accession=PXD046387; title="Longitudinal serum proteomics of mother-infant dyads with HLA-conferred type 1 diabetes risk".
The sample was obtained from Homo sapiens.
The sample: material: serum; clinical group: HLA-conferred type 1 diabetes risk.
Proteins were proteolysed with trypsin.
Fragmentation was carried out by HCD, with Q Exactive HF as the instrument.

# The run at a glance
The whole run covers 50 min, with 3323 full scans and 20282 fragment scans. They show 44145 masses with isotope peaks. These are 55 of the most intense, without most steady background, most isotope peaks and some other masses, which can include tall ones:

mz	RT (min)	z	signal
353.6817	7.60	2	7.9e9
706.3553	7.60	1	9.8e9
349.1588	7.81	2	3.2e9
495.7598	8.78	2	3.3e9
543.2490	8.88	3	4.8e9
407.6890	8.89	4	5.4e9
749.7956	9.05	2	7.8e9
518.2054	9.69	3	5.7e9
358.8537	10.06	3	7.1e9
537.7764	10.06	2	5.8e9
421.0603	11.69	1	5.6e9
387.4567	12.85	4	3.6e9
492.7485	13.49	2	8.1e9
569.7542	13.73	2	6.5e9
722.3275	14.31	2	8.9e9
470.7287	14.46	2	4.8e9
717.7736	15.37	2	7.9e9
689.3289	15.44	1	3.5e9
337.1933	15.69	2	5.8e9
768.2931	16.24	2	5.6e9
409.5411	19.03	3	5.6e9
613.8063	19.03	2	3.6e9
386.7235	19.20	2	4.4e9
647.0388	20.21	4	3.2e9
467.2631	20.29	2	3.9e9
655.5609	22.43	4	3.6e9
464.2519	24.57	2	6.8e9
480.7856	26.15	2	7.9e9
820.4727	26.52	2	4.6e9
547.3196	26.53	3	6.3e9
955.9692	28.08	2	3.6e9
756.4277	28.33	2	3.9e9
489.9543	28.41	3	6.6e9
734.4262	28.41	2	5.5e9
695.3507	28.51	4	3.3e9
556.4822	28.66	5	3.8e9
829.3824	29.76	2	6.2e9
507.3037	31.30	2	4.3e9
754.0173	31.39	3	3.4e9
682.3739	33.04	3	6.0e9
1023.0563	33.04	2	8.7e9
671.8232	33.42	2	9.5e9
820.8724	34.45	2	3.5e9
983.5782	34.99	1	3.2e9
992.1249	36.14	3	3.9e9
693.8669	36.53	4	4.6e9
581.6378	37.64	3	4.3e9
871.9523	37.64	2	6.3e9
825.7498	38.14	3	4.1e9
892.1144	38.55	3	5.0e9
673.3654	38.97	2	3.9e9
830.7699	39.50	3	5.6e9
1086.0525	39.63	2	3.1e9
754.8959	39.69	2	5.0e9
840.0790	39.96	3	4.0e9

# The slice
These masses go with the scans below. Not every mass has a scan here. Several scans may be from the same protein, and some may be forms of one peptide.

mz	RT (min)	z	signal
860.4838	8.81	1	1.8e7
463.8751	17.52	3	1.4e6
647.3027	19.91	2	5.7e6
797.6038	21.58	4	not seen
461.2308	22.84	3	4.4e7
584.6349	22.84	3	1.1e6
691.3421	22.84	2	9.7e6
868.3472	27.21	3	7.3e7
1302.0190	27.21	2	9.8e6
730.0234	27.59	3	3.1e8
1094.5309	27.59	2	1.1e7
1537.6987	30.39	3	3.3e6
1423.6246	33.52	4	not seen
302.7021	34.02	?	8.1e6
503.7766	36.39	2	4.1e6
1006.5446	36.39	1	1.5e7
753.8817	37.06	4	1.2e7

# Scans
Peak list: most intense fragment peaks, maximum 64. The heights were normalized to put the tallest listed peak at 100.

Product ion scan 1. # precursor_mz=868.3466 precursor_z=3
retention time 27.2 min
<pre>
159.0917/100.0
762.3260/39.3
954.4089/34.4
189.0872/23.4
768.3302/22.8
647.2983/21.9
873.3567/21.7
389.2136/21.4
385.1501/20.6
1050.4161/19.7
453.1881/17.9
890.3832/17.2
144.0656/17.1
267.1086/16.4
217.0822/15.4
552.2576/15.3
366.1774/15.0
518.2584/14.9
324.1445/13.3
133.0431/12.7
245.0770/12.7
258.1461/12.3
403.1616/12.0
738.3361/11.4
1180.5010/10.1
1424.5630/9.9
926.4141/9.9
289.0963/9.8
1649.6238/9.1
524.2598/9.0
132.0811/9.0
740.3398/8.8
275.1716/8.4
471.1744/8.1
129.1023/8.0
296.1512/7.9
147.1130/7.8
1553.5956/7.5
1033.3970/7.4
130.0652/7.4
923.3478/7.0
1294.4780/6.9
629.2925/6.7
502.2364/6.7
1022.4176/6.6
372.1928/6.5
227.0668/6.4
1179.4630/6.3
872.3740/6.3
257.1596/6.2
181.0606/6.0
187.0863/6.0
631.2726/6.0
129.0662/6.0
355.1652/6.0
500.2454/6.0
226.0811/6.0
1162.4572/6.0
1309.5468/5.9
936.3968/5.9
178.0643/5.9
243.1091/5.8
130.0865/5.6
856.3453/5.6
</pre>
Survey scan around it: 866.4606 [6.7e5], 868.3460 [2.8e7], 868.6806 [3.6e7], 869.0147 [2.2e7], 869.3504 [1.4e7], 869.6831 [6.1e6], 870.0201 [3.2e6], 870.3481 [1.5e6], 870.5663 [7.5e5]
Ion assignments: 129.10 is y1-H2O, 130.09 is y1-NH3, 133.04 is Imm-C(cam), 147.11 is y1, 159.09 is Imm-W, 189.09 is a2, 217.08 is b2, 227.07 is internal ED-H2O, 243.11 is internal NQ, 245.08 is internal ED, 257.16 is y2-H2O, 258.15 is y2-NH3, 267.11 is internal EH, 275.17 is y2, 289.10 is internal C(cam)Q, 296.15 is internal HW-CO, 324.14 is internal HW, 366.18 is internal VEH, 385.15 is b3-H2O, 389.21 is y3, 403.16 is b3, 453.19 is internal EHW, 471.17 is internal PEED, 500.25 is y4-H2O, 518.26 is y4, 552.26 is internal WVEH, 629.29 is y5-H2O, 631.27 is b5, 647.30 is y5, 740.34 is a6, 762.33 is y6, 768.33 is b6, 872.37 is y7-H2O, 873.36 is y7-NH3, 890.38 is y7, 926.41 is a7, 936.40 is b7-H2O, 954.41 is b7, 1033.40 is y8-NH3, 1050.42 is y8, 1179.46 is y9, 1180.50 is b9, 1294.48 is y10, 1309.55 is b10, 1424.56 is b11, 1649.62 is y13
Leading candidate: DTWVEHWPEEDEC(cam)QDEENQK
Match probability: 0.99

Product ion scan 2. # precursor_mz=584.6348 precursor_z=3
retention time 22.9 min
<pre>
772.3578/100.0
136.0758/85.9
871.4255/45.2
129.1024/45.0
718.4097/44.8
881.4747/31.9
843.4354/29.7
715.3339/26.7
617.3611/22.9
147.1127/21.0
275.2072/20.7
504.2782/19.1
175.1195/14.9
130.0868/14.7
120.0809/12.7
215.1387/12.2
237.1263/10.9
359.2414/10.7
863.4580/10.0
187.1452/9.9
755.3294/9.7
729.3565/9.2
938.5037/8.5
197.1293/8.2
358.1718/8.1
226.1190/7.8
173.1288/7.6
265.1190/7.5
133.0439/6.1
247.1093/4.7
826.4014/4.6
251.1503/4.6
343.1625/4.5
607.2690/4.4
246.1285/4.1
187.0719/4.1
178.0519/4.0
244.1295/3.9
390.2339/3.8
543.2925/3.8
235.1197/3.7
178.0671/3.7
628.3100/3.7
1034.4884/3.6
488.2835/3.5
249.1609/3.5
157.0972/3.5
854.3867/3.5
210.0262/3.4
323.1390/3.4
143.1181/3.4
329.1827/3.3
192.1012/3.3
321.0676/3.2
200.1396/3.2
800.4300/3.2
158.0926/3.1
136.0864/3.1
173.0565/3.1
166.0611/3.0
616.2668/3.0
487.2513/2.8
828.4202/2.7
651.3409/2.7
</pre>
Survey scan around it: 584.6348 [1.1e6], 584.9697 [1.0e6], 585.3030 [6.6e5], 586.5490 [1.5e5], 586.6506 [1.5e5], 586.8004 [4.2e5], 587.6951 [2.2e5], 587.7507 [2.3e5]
Ion assignments: 129.10 is a1, 130.09 is y1-NH3, 136.08 is Imm-Y, 147.11 is y1, 157.10 is b1, 173.06 is internal GD, 187.07 is internal EG, 187.15 is internal TL-CO, 197.13 is internal TL-H2O, 215.14 is internal TL, 244.13 is y4-NH3^2, 247.11 is internal YT-H2O, 265.12 is internal YT, 275.21 is y2, 329.18 is internal TLN, 343.16 is internal LND, 358.17 is b6^2, 390.23 is y3, 487.25 is y4-NH3, 504.28 is y4, 543.29 is b4, 617.36 is y5, 715.33 is b6, 718.41 is y6, 755.33 is b7-NH3, 772.36 is b7, 843.44 is a8, 863.46 is y7-H2O, 871.43 is b8, 881.47 is y7, 1034.49 is b9
Leading candidate: (carb)-LRTEGDGVYTLNDKK
Match probability: 0.90

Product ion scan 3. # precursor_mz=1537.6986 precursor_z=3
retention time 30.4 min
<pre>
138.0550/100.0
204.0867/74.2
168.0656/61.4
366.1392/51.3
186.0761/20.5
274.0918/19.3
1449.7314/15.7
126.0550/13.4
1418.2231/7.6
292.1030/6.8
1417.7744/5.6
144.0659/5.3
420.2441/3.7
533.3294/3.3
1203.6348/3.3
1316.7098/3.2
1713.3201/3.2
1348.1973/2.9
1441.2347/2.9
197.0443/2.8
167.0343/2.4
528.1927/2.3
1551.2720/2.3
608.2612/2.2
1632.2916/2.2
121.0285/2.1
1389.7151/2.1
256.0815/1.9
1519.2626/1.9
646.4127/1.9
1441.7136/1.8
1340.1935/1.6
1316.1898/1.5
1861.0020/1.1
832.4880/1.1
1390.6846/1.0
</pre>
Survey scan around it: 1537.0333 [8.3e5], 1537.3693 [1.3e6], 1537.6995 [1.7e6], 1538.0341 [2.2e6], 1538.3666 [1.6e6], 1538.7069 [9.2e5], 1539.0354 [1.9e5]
Ion assignments: 138.06 is HexNAc fragment oxonium, 144.07 is HexNAc fragment oxonium, 168.07 is HexNAc-2H2O oxonium, 186.08 is HexNAc-H2O oxonium, 204.09 is HexNAc oxonium, 274.09 is NeuAc-H2O oxonium, 292.10 is NeuAc oxonium, 366.14 is HexHexNAc oxonium, 420.24 is y4, 528.19 is Hex2HexNAc oxonium, 533.33 is y5, 608.26 is b5, 646.41 is y6, 832.49 is y7, 1203.63 is y10, 1316.71 is y11, 1348.20 is Y0^2, 1449.73 is Y1^2, 1551.27 is Y2^2, 1632.29 is Y3^2, 1713.32 is Y4^2, 1861.00 is y17
Leading candidate: M(ox)VSHHN(HexNAc4Hex5NeuAc1)LTTGATLINEQWLLTTAK at M+2
Match probability: 0.90

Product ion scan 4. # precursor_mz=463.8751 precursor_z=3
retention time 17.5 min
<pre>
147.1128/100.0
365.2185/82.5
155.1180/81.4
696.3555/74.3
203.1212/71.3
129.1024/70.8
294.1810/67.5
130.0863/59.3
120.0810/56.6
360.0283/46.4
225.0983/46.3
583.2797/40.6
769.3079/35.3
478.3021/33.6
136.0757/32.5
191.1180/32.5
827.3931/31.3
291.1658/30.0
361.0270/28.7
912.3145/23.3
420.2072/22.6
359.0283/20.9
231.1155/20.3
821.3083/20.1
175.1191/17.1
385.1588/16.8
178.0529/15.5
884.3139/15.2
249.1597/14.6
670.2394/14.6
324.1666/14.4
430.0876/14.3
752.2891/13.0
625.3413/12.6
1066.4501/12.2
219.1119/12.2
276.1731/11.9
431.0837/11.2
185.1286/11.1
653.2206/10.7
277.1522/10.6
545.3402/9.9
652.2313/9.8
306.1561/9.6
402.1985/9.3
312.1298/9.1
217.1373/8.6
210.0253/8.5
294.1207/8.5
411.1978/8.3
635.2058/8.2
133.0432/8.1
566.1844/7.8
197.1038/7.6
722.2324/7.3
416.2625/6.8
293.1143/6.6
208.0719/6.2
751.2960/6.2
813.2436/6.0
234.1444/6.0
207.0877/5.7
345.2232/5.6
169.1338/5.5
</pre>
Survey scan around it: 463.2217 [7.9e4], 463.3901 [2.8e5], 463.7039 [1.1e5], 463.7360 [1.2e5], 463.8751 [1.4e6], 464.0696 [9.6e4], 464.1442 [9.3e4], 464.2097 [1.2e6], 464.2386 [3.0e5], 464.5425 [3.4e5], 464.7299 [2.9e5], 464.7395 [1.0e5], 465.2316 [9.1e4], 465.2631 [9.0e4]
Ion assignments: 120.08 is Imm-F, 129.10 is y1-H2O, 130.09 is y1-NH3, 133.04 is Imm-C(cam), 147.11 is y1, 276.17 is y2-H2O, 277.15 is y2-NH3, 294.12 is internal SHS-H2O, 294.18 is y2, 306.16 is b3-H2O, 312.13 is internal SHS, 324.17 is b3, 365.22 is y3, 411.20 is b4, 478.30 is y4, 752.29 is b7, 884.31 is a8, 912.31 is b8, 1066.45 is y9
Leading candidate: VSHSED(-h2o)DC(cam)LAFK
Match probability: 0.35
Other contenders: VSHSEDD(-h2o)C(cam)LAFK - 0.35; VSHSE(-h2o)DDC(cam)LAFK - 0.15
The peaks do not settle the modification site.

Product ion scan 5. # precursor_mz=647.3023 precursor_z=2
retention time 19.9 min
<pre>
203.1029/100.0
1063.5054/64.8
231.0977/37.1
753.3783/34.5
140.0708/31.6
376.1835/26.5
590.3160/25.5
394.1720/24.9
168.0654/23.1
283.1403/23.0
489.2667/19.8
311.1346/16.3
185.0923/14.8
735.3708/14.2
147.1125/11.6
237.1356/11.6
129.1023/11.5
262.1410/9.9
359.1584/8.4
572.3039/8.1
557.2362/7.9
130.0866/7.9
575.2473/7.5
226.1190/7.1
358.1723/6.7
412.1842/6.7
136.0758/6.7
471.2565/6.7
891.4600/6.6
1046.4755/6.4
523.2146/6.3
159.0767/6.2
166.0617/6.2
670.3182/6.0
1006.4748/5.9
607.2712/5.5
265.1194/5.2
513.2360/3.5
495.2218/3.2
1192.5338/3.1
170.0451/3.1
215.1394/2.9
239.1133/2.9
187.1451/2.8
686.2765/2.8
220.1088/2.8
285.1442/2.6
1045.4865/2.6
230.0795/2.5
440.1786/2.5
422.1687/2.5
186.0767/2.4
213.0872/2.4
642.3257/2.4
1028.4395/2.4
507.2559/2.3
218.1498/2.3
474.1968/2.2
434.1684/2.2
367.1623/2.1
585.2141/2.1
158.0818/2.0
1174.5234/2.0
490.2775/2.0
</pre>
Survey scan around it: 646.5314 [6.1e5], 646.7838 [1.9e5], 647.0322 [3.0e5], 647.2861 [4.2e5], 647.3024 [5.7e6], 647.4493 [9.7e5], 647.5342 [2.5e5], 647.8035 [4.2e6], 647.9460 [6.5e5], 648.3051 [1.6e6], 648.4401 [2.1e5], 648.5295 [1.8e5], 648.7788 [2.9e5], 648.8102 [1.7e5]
Ion assignments: -
Leading candidate: unknown

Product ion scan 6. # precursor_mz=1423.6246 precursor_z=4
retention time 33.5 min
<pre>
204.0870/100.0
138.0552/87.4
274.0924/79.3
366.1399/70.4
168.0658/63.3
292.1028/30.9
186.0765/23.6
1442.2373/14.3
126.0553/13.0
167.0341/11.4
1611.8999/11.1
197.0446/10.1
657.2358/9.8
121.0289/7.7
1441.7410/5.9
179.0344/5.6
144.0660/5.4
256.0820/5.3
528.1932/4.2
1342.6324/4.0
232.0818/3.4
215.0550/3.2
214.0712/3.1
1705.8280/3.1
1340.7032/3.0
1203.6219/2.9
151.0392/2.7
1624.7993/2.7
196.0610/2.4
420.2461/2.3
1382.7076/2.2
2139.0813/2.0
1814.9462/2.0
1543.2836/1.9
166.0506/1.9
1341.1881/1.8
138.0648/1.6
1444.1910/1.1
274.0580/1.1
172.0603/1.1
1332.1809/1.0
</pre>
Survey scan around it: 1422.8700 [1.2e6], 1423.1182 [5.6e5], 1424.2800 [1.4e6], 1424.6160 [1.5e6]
Ion assignments: -
Leading candidate: not identified

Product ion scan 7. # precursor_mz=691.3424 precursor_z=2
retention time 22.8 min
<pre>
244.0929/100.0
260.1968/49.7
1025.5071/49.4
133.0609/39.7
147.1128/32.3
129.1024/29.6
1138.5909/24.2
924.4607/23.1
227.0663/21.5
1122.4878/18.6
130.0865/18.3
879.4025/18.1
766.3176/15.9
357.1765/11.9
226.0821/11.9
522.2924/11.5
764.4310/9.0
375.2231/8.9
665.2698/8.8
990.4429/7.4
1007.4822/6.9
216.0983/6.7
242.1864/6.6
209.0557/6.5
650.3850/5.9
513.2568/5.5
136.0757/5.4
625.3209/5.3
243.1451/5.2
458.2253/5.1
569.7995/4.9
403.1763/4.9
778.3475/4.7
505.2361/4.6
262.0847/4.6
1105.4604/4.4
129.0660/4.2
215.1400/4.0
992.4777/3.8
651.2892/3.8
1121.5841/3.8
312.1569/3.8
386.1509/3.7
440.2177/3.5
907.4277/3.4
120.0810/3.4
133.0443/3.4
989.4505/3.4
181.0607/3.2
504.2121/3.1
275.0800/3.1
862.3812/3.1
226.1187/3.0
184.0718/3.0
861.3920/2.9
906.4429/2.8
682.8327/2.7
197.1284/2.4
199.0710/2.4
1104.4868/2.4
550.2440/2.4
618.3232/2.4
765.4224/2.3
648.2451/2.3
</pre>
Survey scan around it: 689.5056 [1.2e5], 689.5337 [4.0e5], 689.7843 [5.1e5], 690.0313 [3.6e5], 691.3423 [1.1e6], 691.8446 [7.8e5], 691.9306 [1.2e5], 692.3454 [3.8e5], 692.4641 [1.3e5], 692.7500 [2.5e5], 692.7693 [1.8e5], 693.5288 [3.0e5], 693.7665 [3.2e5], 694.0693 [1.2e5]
Ion assignments: 120.08 is Imm-F, 129.10 is y1-H2O, 130.09 is y1-NH3, 133.04 is Imm-C(cam), 147.11 is y1, 197.13 is internal LT-H2O, 215.14 is internal LT, 216.10 is a2, 226.08 is b2-H2O, 227.07 is b2-NH3, 242.19 is y2-H2O, 243.15 is internal NK, 244.09 is b2, 260.20 is y2, 262.08 is internal TC(cam), 275.08 is internal C(cam)N, 357.18 is b3, 375.22 is y3, 403.18 is internal C(cam)NK, 440.22 is b4-H2O, 458.23 is b4, 513.26 is y8^2, 522.29 is y4, 550.24 is internal C(cam)NKF, 569.80 is y9^2, 625.32 is y10-NH3^2, 650.39 is y5, 682.83 is parent-NH3^2, 764.43 is y6, 906.44 is y7-H2O, 907.43 is y7-NH3, 924.46 is y7, 989.45 is b8-H2O, 990.44 is b8-NH3, 1025.51 is y8, 1104.49 is b9-H2O, 1105.46 is b9-NH3, 1122.49 is b9, 1138.59 is y9
Leading candidate: DQLTC(cam)NKFDLK
Match probability: 0.99

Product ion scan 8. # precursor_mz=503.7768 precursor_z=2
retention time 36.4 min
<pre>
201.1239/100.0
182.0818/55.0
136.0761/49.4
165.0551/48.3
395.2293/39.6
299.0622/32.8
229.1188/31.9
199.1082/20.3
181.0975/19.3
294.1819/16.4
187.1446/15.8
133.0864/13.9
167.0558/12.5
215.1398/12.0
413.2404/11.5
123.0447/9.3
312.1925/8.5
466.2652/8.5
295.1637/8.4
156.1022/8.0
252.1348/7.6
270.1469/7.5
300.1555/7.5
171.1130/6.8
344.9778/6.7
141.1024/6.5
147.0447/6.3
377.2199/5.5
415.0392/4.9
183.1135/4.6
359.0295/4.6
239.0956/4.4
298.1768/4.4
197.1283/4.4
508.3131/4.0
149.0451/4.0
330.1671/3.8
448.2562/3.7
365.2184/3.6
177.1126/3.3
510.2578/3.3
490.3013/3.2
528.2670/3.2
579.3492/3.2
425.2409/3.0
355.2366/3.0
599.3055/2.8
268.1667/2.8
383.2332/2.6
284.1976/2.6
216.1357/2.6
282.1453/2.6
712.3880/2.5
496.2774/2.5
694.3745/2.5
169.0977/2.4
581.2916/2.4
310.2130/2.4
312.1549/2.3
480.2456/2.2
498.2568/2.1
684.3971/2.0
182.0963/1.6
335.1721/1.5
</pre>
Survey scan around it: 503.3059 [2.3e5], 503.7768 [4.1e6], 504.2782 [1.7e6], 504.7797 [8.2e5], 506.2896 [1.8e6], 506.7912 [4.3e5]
Ion assignments: 136.08 is Imm-Y, 182.08 is y1, 201.12 is a2, 229.12 is b2, 252.13 is internal APT-H2O, 270.15 is internal APT, 282.15 is b3-H2O, 294.18 is internal PTL-H2O, 295.16 is y2, 300.16 is b3, 312.19 is internal PTL, 413.24 is internal PTLT, 480.25 is b5-H2O, 498.26 is b5, 684.40 is a7, 694.37 is b7-H2O, 712.39 is b7
Leading candidate: DIAPTLTLY
Match probability: 0.98

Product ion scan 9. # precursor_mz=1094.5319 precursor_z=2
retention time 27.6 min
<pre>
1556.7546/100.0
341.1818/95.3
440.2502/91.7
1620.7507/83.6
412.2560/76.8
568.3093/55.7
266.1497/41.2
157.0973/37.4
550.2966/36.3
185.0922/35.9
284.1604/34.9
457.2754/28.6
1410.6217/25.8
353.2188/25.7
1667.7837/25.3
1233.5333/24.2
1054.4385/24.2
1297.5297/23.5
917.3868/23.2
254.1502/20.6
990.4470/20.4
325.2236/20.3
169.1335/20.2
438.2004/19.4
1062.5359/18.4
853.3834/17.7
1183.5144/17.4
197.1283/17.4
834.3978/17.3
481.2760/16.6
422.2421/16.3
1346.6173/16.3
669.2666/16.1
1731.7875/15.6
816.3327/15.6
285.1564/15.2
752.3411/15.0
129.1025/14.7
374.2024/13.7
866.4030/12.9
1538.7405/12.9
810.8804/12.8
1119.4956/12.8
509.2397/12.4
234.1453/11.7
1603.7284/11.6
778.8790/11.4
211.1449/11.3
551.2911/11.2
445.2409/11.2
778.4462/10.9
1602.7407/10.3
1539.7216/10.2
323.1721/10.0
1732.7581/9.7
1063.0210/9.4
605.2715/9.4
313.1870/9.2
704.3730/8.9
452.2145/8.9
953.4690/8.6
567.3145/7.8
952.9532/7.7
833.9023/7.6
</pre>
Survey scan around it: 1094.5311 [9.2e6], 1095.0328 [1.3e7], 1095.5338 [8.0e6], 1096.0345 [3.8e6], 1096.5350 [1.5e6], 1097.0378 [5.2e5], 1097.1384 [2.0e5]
Ion assignments: 129.10 is y1-H2O, 157.10 is a2, 169.13 is internal PV-CO, 185.09 is b2, 197.13 is internal PV, 211.14 is internal PI, 234.15 is y2, 254.15 is internal PVG, 266.15 is b3-H2O, 284.16 is b3, 285.16 is internal GVQ, 313.19 is a4, 323.17 is b4-H2O, 341.18 is b4, 353.22 is internal PVGV, 374.20 is y4-CH4SO, 412.26 is a5, 422.24 is b5-H2O, 438.20 is y4, 440.25 is b5, 445.24 is y5-CH4SO, 481.28 is internal PVGVQ, 509.24 is y5, 550.30 is b6-H2O, 567.31 is internal PILNE, 568.31 is b6, 605.27 is y6-CH4SO, 669.27 is y6, 704.37 is internal PILNEH, 752.34 is y7-CH4SO, 778.45 is b8, 778.88 is y14-CH4SO^2, 810.88 is y14^2, 816.33 is y7, 853.38 is y8-CH4SO, 866.40 is y15-NH3^2, 917.39 is y8, 952.95 is y17^2, 990.45 is y9-CH4SO, 1054.44 is y9, 1062.54 is parent-CH4SO^2, 1119.50 is y10-CH4SO, 1233.53 is y11-CH4SO, 1297.53 is y11, 1346.62 is y12-CH4SO, 1410.62 is y12, 1556.75 is y14-CH4SO, 1602.74 is y14-H2O, 1603.73 is y14-NH3, 1620.75 is y14, 1731.79 is y15-NH3
Leading candidate: SPVGVQPILNEHTFC(cam)AGM(ox)SK
Match probability: 0.99

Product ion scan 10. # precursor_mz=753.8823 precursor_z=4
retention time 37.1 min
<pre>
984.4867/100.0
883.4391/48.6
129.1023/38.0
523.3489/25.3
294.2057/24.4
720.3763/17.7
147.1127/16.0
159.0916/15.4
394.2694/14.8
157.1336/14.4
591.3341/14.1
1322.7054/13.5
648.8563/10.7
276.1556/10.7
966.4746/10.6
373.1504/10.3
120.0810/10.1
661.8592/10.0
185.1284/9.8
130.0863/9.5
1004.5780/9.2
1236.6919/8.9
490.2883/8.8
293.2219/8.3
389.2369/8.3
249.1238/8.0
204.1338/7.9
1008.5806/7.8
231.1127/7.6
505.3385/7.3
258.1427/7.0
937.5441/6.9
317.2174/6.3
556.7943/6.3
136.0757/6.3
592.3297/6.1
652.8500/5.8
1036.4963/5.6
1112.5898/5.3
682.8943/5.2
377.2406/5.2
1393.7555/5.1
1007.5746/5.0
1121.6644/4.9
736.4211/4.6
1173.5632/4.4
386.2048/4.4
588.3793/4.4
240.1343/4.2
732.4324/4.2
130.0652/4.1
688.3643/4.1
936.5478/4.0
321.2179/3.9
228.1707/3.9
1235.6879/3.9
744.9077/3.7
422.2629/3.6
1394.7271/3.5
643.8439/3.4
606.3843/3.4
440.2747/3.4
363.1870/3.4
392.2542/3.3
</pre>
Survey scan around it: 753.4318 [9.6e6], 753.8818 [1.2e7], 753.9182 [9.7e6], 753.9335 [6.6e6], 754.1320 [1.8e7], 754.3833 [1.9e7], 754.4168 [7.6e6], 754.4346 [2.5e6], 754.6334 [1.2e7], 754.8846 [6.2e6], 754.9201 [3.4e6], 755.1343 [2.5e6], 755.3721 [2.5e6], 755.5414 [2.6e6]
Ion assignments: -
Leading candidate: no confident match

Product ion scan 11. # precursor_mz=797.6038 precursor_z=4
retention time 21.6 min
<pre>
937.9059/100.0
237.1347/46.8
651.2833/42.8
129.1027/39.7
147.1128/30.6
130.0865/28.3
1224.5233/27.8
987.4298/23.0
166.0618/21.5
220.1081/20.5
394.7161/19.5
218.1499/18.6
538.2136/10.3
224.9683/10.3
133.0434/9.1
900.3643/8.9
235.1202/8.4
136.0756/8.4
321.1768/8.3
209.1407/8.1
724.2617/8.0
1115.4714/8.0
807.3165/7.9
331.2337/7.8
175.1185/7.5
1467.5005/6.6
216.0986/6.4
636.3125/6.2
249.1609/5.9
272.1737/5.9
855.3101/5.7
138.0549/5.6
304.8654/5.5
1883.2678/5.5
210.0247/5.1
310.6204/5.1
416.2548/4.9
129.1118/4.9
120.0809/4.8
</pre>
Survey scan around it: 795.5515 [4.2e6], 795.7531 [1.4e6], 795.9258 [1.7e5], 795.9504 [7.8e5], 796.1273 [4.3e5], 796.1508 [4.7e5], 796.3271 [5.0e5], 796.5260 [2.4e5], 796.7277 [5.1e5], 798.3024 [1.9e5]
Ion assignments: 129.11 is Imm-R, 133.04 is Imm-C(cam), 136.08 is Imm-Y, 175.12 is y1, 235.12 is b2, 651.28 is y6, 900.36 is b8, 937.91 is y16^2, 987.43 is y17^2, 1115.47 is b10, 1224.52 is y21^2
Leading candidate: HPYTGPSC(cam)SQVVPVC(cam)RPNPC(cam)QN(deam)GATC(cam)SR
Match probability: 0.80
Other contenders: HPYTGPSC(cam)SQVVPVC(cam)RPN(deam)PC(cam)QNGATC(cam)SR - 0.05
The peaks do not settle the modification site.

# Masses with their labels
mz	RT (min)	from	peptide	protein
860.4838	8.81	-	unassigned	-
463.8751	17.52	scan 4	VSHSED(-h2o)DC(cam)LAFK (site uncertain)	C3
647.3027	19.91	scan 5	unassigned	-
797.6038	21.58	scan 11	HPYTGPSC(cam)SQVVPVC(cam)RPNPC(cam)QN(deam)GATC(cam)SR (site uncertain)	HABP2
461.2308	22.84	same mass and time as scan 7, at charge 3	DQLTC(cam)NKFDLK	C3
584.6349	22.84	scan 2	(carb)-LRTEGDGVYTLNDKK	HP (or a close relative)
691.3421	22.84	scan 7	DQLTC(cam)NKFDLK	C3
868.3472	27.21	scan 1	DTWVEHWPEEDEC(cam)QDEENQK	C3
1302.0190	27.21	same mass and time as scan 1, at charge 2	DTWVEHWPEEDEC(cam)QDEENQK	C3
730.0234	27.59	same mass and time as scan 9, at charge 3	SPVGVQPILNEHTFC(cam)AGM(ox)SK	HP
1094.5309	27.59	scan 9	SPVGVQPILNEHTFC(cam)AGM(ox)SK	HP
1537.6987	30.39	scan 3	M(ox)VSHHN(HexNAc4Hex5NeuAc1)LTTGATLINEQWLLTTAK at M+2	HP (or a close relative)
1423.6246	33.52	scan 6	unassigned	-
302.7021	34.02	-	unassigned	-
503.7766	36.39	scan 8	DIAPTLTLY	HP (or a close relative)
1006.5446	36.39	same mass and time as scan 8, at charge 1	DIAPTLTLY	HP (or a close relative)
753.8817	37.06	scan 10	unassigned	-

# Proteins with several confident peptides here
- Scans 1, 4 and 7: 3 peptides of Complement C3 (C3, P01024). These scans cover residues 1354-1364, 1451-1462 and 1625-1644 of its 1663 residues.
- Scans 2, 3, 8 and 9: 4 peptides of Haptoglobin (HP, P00738). These scans cover residues 58-72, 179-202, 216-224 and 326-345 of its 406 residues. 3 of the peptides could also come from a close relative.